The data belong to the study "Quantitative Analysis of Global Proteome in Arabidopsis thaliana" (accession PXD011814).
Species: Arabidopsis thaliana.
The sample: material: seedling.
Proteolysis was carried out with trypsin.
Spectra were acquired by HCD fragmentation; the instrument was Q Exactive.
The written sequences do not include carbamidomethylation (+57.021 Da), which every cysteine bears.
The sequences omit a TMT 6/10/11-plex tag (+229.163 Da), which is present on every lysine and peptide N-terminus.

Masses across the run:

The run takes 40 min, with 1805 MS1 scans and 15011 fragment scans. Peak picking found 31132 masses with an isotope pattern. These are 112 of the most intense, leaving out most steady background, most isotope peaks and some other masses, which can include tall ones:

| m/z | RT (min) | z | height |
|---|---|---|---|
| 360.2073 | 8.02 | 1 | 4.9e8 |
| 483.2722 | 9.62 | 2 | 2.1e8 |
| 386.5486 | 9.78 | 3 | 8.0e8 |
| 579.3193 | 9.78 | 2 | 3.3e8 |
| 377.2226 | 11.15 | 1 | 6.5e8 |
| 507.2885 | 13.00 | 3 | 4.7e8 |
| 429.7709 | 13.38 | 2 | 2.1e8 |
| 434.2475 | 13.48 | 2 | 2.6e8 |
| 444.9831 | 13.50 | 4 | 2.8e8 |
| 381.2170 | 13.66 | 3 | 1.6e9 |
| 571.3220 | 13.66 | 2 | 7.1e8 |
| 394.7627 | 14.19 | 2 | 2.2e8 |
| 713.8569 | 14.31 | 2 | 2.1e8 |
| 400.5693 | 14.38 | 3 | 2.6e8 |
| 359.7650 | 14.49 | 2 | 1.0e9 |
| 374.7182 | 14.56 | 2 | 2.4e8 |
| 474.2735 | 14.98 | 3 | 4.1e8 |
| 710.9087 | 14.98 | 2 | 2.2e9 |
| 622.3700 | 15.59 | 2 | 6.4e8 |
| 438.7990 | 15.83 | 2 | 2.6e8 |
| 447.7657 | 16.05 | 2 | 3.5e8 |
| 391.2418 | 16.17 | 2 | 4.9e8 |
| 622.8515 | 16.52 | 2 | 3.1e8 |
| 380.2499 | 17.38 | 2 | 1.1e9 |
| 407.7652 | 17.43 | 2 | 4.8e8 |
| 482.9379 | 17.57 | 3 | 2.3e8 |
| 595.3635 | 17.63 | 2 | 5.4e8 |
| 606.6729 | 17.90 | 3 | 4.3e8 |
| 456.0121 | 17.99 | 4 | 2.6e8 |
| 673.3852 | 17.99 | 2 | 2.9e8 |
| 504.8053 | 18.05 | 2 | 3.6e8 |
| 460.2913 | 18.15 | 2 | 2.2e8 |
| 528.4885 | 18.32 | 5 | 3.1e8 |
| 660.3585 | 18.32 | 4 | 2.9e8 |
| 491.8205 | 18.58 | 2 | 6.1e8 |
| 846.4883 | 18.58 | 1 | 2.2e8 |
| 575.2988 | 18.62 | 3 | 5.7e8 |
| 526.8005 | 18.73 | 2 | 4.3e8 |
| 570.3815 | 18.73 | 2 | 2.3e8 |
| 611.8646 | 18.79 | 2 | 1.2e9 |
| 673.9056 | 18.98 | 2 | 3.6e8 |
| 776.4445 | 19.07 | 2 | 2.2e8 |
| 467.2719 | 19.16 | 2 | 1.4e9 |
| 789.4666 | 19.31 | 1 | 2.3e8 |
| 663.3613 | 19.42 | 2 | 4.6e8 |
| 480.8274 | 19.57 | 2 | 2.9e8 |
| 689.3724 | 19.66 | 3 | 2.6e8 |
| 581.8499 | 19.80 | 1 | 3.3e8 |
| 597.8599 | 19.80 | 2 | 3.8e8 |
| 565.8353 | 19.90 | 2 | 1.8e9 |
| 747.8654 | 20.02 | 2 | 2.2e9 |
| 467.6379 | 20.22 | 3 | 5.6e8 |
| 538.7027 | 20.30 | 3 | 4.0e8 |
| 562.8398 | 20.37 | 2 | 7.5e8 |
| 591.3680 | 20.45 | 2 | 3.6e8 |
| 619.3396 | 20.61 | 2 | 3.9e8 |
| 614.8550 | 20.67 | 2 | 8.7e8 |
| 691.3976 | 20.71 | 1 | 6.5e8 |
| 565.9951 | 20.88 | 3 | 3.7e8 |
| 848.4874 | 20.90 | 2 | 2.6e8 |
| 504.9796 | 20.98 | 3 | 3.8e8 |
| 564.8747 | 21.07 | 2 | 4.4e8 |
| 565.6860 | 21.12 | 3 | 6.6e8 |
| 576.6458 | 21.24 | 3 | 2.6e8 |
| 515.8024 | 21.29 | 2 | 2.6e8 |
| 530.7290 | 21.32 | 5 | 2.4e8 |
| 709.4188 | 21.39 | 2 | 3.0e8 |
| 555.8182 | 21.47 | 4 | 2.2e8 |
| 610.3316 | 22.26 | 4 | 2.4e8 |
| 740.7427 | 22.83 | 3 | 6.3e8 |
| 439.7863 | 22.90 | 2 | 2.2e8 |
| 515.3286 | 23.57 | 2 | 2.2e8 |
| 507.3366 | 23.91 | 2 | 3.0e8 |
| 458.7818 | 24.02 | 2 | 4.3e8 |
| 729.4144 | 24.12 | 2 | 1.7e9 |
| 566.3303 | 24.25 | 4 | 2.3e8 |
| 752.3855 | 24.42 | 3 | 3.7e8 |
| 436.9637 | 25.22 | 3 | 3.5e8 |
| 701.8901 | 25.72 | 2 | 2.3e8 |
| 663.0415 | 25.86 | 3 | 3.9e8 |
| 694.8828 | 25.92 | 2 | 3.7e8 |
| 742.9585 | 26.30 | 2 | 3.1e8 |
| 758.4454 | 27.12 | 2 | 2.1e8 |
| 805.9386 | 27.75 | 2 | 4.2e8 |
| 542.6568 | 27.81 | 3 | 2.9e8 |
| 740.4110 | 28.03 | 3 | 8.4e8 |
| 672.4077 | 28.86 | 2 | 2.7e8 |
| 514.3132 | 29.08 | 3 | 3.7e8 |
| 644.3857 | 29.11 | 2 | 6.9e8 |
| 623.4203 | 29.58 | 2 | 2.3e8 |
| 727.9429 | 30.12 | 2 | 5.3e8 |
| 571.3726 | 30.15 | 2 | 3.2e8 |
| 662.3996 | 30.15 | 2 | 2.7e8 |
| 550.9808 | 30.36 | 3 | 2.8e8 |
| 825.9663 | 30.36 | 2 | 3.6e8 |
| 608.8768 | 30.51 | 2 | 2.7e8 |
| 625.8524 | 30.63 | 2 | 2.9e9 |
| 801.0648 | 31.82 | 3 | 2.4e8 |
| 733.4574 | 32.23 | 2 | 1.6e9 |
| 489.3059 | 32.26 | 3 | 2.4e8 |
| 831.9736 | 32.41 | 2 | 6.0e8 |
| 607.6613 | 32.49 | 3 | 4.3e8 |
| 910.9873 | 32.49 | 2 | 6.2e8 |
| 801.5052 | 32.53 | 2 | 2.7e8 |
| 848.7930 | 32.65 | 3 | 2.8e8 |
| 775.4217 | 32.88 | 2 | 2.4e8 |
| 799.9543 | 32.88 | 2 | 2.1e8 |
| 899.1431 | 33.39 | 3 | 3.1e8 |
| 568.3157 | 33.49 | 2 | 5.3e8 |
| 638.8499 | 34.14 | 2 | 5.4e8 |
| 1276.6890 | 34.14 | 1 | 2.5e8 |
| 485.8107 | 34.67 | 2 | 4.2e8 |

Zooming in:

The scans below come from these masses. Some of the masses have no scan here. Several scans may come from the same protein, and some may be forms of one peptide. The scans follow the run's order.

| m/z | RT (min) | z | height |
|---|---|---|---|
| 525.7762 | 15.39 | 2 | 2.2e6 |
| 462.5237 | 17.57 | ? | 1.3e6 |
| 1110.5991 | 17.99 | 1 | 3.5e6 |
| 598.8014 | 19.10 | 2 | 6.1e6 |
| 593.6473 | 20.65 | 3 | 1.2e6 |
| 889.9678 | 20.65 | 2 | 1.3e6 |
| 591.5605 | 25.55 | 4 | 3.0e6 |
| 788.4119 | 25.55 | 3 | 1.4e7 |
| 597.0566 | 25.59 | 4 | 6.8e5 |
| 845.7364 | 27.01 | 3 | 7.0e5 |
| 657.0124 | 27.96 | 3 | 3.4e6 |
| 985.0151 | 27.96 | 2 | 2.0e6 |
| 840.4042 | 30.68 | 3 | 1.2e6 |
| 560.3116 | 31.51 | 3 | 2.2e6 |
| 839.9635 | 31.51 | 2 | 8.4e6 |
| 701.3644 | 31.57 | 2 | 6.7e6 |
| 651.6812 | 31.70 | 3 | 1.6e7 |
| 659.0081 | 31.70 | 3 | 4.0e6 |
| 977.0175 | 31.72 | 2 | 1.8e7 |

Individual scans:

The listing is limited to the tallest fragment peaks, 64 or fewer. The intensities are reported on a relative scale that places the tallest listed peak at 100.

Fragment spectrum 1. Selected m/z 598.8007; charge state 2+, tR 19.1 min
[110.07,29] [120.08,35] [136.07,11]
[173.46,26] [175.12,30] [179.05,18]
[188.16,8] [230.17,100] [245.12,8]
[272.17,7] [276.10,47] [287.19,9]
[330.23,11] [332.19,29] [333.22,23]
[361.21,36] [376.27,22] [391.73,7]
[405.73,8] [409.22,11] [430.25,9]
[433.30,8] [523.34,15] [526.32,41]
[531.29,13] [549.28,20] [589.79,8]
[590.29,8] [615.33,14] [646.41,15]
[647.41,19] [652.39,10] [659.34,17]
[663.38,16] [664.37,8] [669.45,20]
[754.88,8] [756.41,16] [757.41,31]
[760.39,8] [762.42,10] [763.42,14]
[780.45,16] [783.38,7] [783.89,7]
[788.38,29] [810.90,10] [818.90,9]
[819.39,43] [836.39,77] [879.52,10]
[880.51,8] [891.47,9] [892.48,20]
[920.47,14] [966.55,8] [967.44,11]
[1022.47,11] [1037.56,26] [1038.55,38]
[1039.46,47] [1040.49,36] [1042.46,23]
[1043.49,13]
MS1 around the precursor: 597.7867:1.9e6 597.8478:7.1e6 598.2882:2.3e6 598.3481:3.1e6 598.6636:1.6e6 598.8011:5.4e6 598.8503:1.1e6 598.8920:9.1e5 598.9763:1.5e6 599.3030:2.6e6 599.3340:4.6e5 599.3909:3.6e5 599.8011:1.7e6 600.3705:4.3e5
Hits:
#1 MPSNEFSR: probable, 95%
Labelled peaks: imm F = 120.08, y(1) = 175.12, intact tag = 230.17, y(2)-NH3 = 245.12, a(1) = 333.22, b(1) = 361.21, y(3) = 409.22, parent-H2O^2+ = 589.79, parent-NH3^2+ = 590.29, b(4) = 659.34, b(5) = 788.38, y(7) = 836.39

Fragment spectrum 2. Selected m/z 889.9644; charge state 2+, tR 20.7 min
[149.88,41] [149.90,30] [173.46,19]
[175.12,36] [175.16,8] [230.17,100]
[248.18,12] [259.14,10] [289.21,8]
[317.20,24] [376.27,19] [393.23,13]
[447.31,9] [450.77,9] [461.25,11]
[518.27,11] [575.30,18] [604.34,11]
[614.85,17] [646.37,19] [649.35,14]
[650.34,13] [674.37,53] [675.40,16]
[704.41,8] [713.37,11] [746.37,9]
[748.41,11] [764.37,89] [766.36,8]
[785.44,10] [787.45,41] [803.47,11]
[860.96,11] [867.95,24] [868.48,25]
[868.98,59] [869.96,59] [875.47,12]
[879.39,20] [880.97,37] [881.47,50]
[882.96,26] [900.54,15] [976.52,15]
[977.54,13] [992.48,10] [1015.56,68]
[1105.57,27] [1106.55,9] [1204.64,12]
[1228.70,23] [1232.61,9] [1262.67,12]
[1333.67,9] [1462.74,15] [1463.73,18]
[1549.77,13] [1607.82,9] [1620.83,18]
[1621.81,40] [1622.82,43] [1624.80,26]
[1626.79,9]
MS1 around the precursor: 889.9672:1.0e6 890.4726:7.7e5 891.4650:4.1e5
Hits:
#1 SGSGGVILDCGTAVTR: secure, 99%
Labelled peaks: y(1) = 175.12, intact tag = 230.17, y(2)-NH3 = 259.14, a(1) = 289.21, b(1) = 317.20, b(3) = 461.25, b(4) = 518.27, b(5) = 575.30, y(6) = 604.34, a(6) = 646.37, b(6) = 674.37, y(7)-H2O = 746.37, y(7) = 764.37, b(7) = 787.45, y(8) = 879.39, parent-H2O^2+ = 880.97, parent-NH3^2+ = 881.47, b(8) = 900.54, y(9) = 992.48, b(9) = 1015.56, y(10) = 1105.57, y(11) = 1204.64, b(11) = 1232.61, b(12) = 1333.67, y(15) = 1462.74, y(15) isotope = 1463.73

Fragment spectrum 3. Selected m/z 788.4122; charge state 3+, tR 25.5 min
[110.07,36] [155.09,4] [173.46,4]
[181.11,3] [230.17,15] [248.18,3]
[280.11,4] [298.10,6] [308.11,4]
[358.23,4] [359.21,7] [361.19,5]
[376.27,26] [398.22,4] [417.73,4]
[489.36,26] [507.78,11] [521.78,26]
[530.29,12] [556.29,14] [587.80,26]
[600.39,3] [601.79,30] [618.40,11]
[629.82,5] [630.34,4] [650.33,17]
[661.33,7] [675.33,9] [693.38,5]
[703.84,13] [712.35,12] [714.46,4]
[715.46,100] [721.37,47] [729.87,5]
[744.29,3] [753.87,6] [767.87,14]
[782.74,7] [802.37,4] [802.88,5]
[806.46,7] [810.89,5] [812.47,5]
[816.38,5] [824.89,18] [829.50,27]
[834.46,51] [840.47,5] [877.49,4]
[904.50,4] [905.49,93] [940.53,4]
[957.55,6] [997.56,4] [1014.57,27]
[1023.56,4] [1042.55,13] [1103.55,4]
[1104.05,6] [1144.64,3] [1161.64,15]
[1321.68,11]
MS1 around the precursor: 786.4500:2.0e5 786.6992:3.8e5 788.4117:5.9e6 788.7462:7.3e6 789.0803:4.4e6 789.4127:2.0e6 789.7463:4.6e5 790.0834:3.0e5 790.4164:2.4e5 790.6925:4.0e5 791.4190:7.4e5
Hits:
#1 EYQALAHCFGQNPELK: secure, 99%
Labelled peaks: imm H = 110.07, intact tag = 230.17, internal-CF-CO = 280.11, internal-HC = 298.10, internal-CF = 308.11, y(4)^2+ = 358.23, b(1) = 359.21, y(1) = 376.27, y(2) = 489.36, b(7)^2+ = 521.78, y(3)-H2O = 600.39, b(8)^2+ = 601.79, y(3) = 618.40, b(3) = 650.33, b(9)^2+ = 675.33, a(4) = 693.38, b(10)^2+ = 703.84, y(4) = 715.46, b(4) = 721.37, y(10)^2+ = 729.87, b(11)^2+ = 767.87, parent-NH3^3+ = 782.74, a(5) = 806.46, y(5)-NH3 = 812.47, b(12)-NH3^2+ = 816.38, b(12)^2+ = 824.89, y(5) = 829.50, b(5) = 834.46, a(6) = 877.49, b(6) = 905.49, y(6)-NH3 = 940.53, y(6) = 957.55, y(7)-NH3 = 997.56, y(7) = 1014.57, b(7) = 1042.55, y(8) = 1161.64, y(9) = 1321.68

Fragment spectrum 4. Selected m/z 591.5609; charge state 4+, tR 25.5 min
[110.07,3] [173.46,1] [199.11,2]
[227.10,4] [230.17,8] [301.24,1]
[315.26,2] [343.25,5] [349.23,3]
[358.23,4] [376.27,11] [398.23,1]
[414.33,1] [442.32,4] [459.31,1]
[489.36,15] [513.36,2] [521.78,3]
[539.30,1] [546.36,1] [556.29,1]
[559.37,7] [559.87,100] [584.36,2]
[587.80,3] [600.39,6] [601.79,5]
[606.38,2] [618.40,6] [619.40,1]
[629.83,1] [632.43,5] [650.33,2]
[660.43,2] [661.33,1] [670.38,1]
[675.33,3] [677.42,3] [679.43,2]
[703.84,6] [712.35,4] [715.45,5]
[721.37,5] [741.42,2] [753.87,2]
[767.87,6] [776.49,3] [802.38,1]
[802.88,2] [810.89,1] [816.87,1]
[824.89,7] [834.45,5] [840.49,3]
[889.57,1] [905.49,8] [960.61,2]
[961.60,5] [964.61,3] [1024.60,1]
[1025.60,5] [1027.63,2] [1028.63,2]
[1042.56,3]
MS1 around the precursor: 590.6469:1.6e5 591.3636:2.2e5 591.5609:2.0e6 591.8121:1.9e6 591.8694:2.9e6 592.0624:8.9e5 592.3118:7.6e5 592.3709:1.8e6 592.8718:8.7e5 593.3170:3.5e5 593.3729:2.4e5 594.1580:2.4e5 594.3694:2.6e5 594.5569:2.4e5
Same neutral mass as scan 3, in a different charge state and at about the same time. Shared peaks include scan 3's b(10)^2+, b(11)^2+, b(12)^2+, y(1), y(2), y(3), y(4) and y(4)^2+.
Hits:
#1 EYQALAHCFGQNPELK: secure, 99%
Labelled peaks: imm H = 110.07, intact tag = 230.17, y(4)-H2O^2+ = 349.23, y(4)^2+ = 358.23, y(1) = 376.27, y(2) = 489.36, b(7)^2+ = 521.78, y(3)-H2O = 600.39, b(8)^2+ = 601.79, y(3) = 618.40, b(3) = 650.33, b(9)^2+ = 675.33, b(10)^2+ = 703.84, y(4) = 715.45, b(4) = 721.37, b(11)^2+ = 767.87, b(12)^2+ = 824.89, b(5) = 834.45, b(6) = 905.49, b(7) = 1042.56

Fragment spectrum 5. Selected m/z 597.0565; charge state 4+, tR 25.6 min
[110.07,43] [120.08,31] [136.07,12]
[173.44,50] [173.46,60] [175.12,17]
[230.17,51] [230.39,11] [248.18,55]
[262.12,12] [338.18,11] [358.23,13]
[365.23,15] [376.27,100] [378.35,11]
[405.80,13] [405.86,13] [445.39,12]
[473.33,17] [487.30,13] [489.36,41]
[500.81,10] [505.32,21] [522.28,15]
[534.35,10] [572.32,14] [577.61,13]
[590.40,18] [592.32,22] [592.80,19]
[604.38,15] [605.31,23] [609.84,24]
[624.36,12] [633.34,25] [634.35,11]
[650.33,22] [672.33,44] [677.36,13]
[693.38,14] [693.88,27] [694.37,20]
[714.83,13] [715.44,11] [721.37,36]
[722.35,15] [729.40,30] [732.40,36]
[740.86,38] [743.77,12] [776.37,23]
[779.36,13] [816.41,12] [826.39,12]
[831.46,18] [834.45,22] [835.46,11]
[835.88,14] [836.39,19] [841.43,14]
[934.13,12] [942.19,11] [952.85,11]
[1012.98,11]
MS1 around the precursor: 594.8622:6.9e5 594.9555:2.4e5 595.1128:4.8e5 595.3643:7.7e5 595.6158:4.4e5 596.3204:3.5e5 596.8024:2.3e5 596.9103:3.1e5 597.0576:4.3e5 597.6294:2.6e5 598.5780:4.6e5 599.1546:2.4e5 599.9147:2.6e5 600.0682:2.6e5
Hits: not identified

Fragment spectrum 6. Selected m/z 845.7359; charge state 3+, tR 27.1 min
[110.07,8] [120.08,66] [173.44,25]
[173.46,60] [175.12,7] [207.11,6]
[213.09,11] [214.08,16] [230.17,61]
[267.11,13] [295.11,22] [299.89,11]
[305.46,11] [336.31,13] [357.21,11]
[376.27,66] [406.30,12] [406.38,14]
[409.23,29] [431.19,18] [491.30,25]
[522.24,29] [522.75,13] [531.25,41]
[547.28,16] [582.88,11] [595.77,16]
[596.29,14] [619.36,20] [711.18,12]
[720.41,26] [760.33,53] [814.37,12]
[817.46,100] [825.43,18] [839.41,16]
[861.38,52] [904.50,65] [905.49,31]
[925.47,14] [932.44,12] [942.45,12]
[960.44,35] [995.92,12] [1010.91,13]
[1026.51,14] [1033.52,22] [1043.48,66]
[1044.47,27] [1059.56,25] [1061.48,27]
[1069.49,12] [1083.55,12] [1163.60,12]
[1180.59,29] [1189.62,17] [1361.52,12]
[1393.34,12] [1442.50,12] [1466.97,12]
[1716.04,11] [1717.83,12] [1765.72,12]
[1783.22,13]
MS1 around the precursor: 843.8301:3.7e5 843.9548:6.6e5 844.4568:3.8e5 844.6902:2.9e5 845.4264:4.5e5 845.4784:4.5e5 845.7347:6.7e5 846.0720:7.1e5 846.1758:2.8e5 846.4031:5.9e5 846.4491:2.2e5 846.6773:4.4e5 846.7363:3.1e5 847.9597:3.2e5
Hits:
#1 ADDGGDTVTFM[Oxidation]FESPTQDK: secure, 99%
Labelled peaks: imm F = 120.08, intact tag = 230.17, y(1) = 376.27, y(5)^2+ = 409.23, y(2) = 491.30, b(3) = 531.25, y(3) = 619.36, y(4) = 720.41, b(6) = 760.33, y(5) = 817.46, b(7) = 861.38, y(6) = 904.50, a(8) = 932.44, b(8)-H2O = 942.45, b(8) = 960.44, y(7) = 1033.52, b(9)-H2O = 1043.48, b(9) = 1061.48, y(8)-NH3 = 1163.60, y(8) = 1180.59

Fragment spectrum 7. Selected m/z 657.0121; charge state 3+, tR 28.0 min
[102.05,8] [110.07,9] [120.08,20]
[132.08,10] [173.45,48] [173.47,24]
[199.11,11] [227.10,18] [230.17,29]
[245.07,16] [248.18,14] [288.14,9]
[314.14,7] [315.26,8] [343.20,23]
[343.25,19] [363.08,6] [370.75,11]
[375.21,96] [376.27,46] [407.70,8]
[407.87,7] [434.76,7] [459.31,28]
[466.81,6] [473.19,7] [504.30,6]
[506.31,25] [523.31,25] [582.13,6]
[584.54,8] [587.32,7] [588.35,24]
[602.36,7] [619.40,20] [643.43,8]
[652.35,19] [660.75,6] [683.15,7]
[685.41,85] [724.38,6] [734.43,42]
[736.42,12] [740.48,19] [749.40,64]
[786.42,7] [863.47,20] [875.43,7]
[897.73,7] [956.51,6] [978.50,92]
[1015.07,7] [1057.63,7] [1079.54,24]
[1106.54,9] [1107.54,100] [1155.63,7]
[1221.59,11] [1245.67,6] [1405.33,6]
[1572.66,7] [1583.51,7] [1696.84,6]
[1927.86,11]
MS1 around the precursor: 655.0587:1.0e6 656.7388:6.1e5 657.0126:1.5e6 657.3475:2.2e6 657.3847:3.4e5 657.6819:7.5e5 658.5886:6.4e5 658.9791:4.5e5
Hits:
#1 LYLDEDELPEM[Oxidation]K: secure, 99%
Labelled peaks: imm E = 102.05, internal-PE-CO = 199.11, internal-PE = 227.10, intact tag = 230.17, internal-DE = 245.07, a(1) = 315.26, y(4)-CH4SO^2+ = 343.20, b(1) = 343.25, y(4)^2+ = 375.21, y(1) = 376.27, y(2)-CH4SO = 459.31, internal-LDED = 473.19, b(2) = 506.31, y(2) = 523.31, y(3)-CH4SO = 588.35, b(3) = 619.40, y(3) = 652.35, y(4)-CH4SO = 685.41, b(4) = 734.43, y(4) = 749.40, b(5) = 863.47, b(6) = 978.50, a(7) = 1079.54, y(7) = 1106.54, b(7) = 1107.54

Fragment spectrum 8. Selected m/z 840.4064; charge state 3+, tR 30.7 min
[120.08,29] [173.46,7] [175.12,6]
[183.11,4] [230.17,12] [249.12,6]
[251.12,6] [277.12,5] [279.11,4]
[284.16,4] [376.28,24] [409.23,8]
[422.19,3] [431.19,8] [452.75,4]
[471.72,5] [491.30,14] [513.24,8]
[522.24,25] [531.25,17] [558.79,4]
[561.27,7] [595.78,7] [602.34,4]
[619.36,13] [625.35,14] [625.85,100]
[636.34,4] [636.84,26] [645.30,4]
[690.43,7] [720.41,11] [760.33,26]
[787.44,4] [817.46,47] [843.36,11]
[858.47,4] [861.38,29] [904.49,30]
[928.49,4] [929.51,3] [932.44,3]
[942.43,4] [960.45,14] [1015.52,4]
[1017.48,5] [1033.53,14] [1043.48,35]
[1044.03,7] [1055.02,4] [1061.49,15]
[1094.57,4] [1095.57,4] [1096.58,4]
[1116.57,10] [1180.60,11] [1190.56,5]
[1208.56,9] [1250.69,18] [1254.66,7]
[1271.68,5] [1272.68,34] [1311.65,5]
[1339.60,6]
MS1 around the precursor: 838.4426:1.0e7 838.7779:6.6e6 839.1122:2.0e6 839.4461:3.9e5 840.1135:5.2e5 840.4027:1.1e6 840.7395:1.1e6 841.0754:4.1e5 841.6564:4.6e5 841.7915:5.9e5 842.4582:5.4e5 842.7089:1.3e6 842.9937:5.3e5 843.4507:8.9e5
Relative to scan 6, this peptide measures about 15.99 Da lighter. The peaks in common include scan 6's y(2), y(3), y(4), y(5), y(5)^2+, y(6), y(7) and y(8).
Hits:
#1 ADDGGDTVTFMFESPTQDK: secure, 99%
Labelled peaks: imm F = 120.08, intact tag = 230.17, internal-TF = 249.12, internal-FE = 277.12, y(1) = 376.28, y(5)^2+ = 409.23, y(6)^2+ = 452.75, y(2) = 491.30, b(3) = 531.25, y(3)-NH3 = 602.34, y(3) = 619.36, b(5) = 645.30, y(4) = 720.41, b(6) = 760.33, y(5) = 817.46, b(7)-H2O = 843.36, b(7) = 861.38, y(6) = 904.49, a(8) = 932.44, b(8)-H2O = 942.43, b(8) = 960.45, y(7)-H2O = 1015.52, y(7) = 1033.53, b(9)-H2O = 1043.48, b(9) = 1061.49, y(8) = 1180.60, b(10)-H2O = 1190.56, b(10) = 1208.56, y(9) = 1311.65, b(11) = 1339.60

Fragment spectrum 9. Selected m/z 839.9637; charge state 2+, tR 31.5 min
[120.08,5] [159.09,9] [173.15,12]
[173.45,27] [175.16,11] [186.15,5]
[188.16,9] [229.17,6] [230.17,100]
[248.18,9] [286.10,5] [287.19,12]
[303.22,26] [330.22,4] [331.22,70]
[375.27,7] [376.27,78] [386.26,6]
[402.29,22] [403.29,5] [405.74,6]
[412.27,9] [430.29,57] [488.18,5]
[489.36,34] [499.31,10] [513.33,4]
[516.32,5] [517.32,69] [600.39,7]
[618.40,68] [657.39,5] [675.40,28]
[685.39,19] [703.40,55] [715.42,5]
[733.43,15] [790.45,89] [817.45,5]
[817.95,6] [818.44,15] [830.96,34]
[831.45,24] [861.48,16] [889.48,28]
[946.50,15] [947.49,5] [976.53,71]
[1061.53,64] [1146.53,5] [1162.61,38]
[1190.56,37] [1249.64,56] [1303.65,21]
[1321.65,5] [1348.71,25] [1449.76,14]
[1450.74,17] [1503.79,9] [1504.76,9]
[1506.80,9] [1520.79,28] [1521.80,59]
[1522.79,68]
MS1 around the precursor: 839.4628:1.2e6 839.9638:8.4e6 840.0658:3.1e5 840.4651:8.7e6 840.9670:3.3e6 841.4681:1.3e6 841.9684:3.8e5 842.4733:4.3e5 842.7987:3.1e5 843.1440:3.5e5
Hits:
#1 TVSWWGDEIK: secure, 99%
Labelled peaks: imm W = 159.09, intact tag = 230.17, a(1) = 303.22, b(1) = 331.22, y(1) = 376.27, a(2) = 402.29, b(2)-H2O = 412.27, b(2) = 430.29, internal-WGDE = 488.18, y(2) = 489.36, b(3)-H2O = 499.31, b(3) = 517.32, y(3)-H2O = 600.39, y(3) = 618.40, a(4) = 675.40, b(4)-H2O = 685.39, b(4) = 703.40, y(4)-H2O = 715.42, y(4) = 733.43, y(5) = 790.45, parent-H2O^2+ = 830.96, parent-NH3^2+ = 831.45, a(5) = 861.48, b(5) = 889.48, b(6) = 946.50, y(6) = 976.53, b(7) = 1061.53, y(7) = 1162.61, b(8) = 1190.56, y(8) = 1249.64, b(9) = 1303.65, y(9) = 1348.71

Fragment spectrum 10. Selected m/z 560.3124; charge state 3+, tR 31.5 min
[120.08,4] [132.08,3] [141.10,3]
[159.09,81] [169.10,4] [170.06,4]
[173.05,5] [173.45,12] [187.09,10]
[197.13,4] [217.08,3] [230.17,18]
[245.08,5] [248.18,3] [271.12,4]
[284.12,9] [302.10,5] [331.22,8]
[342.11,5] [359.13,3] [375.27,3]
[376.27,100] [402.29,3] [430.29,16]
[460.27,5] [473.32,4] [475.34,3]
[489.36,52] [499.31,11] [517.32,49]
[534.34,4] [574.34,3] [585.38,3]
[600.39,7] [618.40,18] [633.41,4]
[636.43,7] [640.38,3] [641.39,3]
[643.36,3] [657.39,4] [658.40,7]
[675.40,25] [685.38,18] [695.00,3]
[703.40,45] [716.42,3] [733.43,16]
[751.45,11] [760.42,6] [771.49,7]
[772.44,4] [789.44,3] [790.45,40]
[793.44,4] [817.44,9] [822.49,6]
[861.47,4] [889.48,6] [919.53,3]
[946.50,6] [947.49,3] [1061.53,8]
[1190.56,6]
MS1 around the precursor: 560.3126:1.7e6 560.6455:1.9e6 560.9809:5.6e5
Same neutral mass as scan 9, at another charge and at about the same time. The peaks in common include that scan's b(6), b(7), b(8), y(1), y(2), y(3), y(4) and y(5).
Hits:
#1 TVSWWGDEIK: secure, 99%
Labelled peaks: imm W = 159.09, internal-GD = 173.05, internal-DE-CO = 217.08, intact tag = 230.17, internal-DE = 245.08, internal-GDE = 302.10, b(1) = 331.22, internal-WGD = 359.13, y(1) = 376.27, a(2) = 402.29, b(2) = 430.29, y(2) = 489.36, b(3)-H2O = 499.31, b(3) = 517.32, y(3)-H2O = 600.39, y(3) = 618.40, a(4) = 675.40, b(4)-H2O = 685.38, b(4) = 703.40, y(4) = 733.43, y(5)-H2O = 772.44, y(5) = 790.45, b(5) = 889.48, b(6) = 946.50, b(7) = 1061.53, b(8) = 1190.56

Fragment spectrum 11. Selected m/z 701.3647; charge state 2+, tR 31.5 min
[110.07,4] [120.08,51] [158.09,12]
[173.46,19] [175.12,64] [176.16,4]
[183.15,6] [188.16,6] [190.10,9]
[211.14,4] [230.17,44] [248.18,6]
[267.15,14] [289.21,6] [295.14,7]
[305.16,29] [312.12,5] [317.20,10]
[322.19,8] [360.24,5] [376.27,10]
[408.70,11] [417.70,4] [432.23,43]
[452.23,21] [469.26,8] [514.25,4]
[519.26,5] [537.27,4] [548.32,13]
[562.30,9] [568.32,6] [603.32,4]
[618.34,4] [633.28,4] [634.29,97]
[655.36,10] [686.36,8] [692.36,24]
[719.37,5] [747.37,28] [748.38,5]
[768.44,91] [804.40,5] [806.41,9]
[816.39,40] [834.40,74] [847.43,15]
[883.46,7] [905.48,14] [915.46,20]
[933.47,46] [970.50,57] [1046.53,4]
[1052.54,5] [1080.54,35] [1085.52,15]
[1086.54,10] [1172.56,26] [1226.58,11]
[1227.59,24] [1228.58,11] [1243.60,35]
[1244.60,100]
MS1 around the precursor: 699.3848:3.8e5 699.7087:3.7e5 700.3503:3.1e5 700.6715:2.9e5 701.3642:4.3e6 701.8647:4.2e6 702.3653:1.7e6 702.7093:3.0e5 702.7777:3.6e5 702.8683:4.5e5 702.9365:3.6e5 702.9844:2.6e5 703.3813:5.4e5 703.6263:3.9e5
Hits:
#1 SDSDLSVFFR: secure, 99%
Labelled peaks: imm F = 120.08, y(1)-NH3 = 158.09, y(1) = 175.12, intact tag = 230.17, internal-FF-CO = 267.15, a(1) = 289.21, internal-FF = 295.14, y(2)-NH3 = 305.16, b(1) = 317.20, y(2) = 322.19, b(2) = 432.23, y(3)-NH3 = 452.23, y(3) = 469.26, b(3) = 519.26, y(4) = 568.32, b(4) = 634.29, y(5) = 655.36, parent-H2O^2+ = 692.36, a(5) = 719.37, b(5) = 747.37, y(6) = 768.44, a(6) = 806.41, b(6)-H2O = 816.39, b(6) = 834.40, y(7) = 883.46, a(7) = 905.48, b(7)-H2O = 915.46, b(7) = 933.47, y(8) = 970.50, a(8) = 1052.54, b(8) = 1080.54, y(9) = 1085.52

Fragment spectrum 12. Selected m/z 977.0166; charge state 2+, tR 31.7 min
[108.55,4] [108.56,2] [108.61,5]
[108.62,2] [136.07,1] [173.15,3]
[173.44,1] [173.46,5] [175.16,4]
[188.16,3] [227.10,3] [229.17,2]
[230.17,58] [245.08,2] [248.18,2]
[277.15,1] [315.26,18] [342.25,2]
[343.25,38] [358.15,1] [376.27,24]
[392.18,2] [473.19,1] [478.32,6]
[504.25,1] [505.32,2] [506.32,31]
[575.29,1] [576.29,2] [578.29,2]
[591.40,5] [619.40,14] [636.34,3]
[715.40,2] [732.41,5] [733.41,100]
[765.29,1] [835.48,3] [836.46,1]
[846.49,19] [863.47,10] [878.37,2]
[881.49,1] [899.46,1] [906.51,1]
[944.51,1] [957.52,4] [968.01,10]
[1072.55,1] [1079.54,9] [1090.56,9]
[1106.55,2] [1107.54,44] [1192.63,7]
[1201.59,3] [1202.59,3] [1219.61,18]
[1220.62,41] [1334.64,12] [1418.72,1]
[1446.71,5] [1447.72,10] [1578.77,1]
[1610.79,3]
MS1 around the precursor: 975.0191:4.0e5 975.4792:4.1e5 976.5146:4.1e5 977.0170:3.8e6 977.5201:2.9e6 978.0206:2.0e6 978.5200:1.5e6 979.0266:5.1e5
Relative to scan 7, this peptide measures about 16.00 Da lighter. Recurring here: that scan's b(1), b(2), b(3), b(5), b(7) and y(1). Moved by the same mass: scan 7's y(4) to 733.41, y(7) to 1090.56.
Hits:
#1 LYLDEDELPEMK: secure, 99%
Labelled peaks: imm Y = 136.07, internal-PE = 227.10, intact tag = 230.17, internal-DE = 245.08, internal-YL = 277.15, a(1) = 315.26, b(1) = 343.25, y(1) = 376.27, internal-YLD = 392.18, a(2) = 478.32, b(2) = 506.32, a(3) = 591.40, b(3) = 619.40, y(4)-H2O = 715.40, y(4) = 733.41, y(5) = 846.49, b(5) = 863.47, y(6)-H2O = 957.52, parent-H2O^2+ = 968.01, y(7)-H2O = 1072.55, a(7) = 1079.54, y(7) = 1090.56, b(7) = 1107.54, a(8) = 1192.63, y(8)-H2O = 1201.59, y(8)-H2O isotope = 1202.59, y(8) = 1219.61, b(8) = 1220.62, y(9) = 1334.64, a(10) = 1418.72, b(10) = 1446.71, y(10) = 1447.72, y(11) = 1610.79

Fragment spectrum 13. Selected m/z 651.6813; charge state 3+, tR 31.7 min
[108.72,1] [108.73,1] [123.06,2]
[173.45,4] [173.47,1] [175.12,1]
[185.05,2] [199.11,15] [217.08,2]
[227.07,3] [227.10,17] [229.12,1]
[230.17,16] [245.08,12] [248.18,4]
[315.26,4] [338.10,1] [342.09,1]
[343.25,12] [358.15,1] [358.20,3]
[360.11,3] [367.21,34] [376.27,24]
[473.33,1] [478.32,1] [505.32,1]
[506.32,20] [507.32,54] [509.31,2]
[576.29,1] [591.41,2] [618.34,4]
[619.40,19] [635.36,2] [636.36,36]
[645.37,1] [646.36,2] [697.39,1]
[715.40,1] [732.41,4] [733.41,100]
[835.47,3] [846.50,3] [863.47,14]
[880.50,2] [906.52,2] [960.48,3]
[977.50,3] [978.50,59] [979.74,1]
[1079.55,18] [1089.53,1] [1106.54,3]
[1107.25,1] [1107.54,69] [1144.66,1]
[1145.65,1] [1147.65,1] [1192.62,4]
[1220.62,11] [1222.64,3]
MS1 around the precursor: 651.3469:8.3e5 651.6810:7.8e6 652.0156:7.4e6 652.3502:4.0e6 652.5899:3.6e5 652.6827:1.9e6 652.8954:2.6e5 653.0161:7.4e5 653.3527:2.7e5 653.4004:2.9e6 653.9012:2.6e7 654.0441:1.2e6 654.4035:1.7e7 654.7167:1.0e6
The same neutral mass as scan 12, at another charge and at about the same time. The peaks in common include that scan's b(2), b(3), b(5), b(7), b(8), y(1), y(4) and y(5).
Hits:
#1 LYLDEDELPEMK: secure, 99%
Labelled peaks: internal-PE-CO = 199.11, internal-DE-CO = 217.08, internal-DE-H2O = 227.07, internal-PE = 227.10, internal-LD = 229.12, intact tag = 230.17, internal-DE = 245.08, a(1) = 315.26, internal-DED-H2O = 342.09, b(1) = 343.25, y(4)-H2O^2+ = 358.20, internal-DED = 360.11, y(4)^2+ = 367.21, y(1) = 376.27, a(2) = 478.32, b(2) = 506.32, y(2) = 507.32, a(3) = 591.41, b(3) = 619.40, y(3) = 636.36, y(4)-H2O = 715.40, y(4) = 733.41, a(5) = 835.47, y(5) = 846.50, b(5) = 863.47, b(6)-H2O = 960.48, b(6) = 978.50, a(7) = 1079.55, b(7)-H2O = 1089.53, b(7) = 1107.54, a(8) = 1192.62, b(8) = 1220.62

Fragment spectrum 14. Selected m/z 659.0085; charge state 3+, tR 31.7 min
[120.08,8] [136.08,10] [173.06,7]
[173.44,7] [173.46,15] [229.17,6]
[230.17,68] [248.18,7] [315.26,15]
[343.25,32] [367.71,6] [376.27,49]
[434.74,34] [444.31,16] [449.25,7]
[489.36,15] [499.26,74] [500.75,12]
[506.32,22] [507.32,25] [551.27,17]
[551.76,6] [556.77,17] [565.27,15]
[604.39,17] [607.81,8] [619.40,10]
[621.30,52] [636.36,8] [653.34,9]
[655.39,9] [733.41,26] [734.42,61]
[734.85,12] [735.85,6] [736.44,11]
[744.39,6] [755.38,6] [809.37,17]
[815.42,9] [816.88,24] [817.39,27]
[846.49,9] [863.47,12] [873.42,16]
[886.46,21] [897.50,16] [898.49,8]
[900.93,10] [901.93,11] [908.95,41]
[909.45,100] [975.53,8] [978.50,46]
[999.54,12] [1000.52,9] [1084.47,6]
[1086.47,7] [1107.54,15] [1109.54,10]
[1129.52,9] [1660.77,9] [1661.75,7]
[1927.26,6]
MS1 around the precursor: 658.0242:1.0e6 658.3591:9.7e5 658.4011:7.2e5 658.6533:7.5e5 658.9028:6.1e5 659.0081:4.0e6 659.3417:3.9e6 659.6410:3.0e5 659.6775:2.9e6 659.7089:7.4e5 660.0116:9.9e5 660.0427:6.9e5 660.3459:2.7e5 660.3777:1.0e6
Compared with scan 13, this peptide measures about 21.98 Da heavier. The peaks in common include that scan's b(3), b(5), b(6), y(1), y(2), y(3), y(4) and y(5). Shifted by that mass: scan 13's b(7) to 1129.52.
Hits:
#1 LYLDEDELPEMK, carrying a sodium ion in place of a proton (+21.982 Da) at an undetermined site: probable, 90%
Labelled peaks: imm Y = 136.08, intact tag = 230.17, a(1) = 315.26, b(1) = 343.25, y(1) = 376.27, y(6)^2+ = 499.26, b(2) = 506.32, y(2) = 507.32, y(7)^2+ = 556.77, b(3) = 619.40, y(8)^2+ = 621.30, y(3) = 636.36, parent-NH3^3+ = 653.34, y(4) = 733.41, b(4) = 734.42, y(11)^2+ = 816.88, y(11)^2+ isotope = 817.39, y(5) = 846.49, b(5) = 863.47, b(6) = 978.50, b(7) = 1129.52

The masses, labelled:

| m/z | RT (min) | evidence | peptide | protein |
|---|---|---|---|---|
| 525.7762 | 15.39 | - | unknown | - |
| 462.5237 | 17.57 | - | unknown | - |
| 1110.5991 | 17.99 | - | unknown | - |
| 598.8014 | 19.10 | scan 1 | MPSNEFSR | PCNA |
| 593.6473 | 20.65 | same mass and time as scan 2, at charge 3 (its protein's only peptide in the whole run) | SGSGGVILDCGTAVTR | ASPG1 (rests on one peptide) |
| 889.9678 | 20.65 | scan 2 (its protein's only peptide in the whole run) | SGSGGVILDCGTAVTR | ASPG1 (rests on one peptide) |
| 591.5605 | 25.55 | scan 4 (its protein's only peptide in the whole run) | EYQALAHCFGQNPELK | KAS2 (rests on one peptide) |
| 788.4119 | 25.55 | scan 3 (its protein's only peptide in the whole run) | EYQALAHCFGQNPELK | KAS2 (rests on one peptide) |
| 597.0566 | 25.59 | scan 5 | unknown | - |
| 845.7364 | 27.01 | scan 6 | ADDGGDTVTFM[Oxidation]FESPTQDK | PCNA |
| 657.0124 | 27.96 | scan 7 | LYLDEDELPEM[Oxidation]K | XYL1 |
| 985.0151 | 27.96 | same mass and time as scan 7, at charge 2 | LYLDEDELPEM[Oxidation]K | XYL1 |
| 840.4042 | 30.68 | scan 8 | ADDGGDTVTFMFESPTQDK | PCNA |
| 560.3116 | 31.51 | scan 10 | TVSWWGDEIK | XYL1 |
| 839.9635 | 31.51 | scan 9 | TVSWWGDEIK | XYL1 |
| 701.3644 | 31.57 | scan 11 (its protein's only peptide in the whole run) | SDSDLSVFFR | PME44 (rests on one peptide) |
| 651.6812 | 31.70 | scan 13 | LYLDEDELPEMK | XYL1 |
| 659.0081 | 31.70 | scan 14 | LYLDEDELPEMK plus a sodium ion in place of a proton (+21.982 Da), site not determined | XYL1 |
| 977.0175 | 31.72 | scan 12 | LYLDEDELPEMK | XYL1 |

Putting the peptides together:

- Scans 1, 6 and 8: 2 peptides of Proliferating cellular nuclear antigen 1 (PCNA, Q9M7Q7). These scans cover residues 92-110 and 139-146 of its 263 residues.
- Scans 7, 9, 10, 12, 13 and 14: 2 peptides of Alpha-xylosidase 1 (XYL1, Q9S7Y7). These scans cover residues 417-426 and 791-802 of its 915 residues.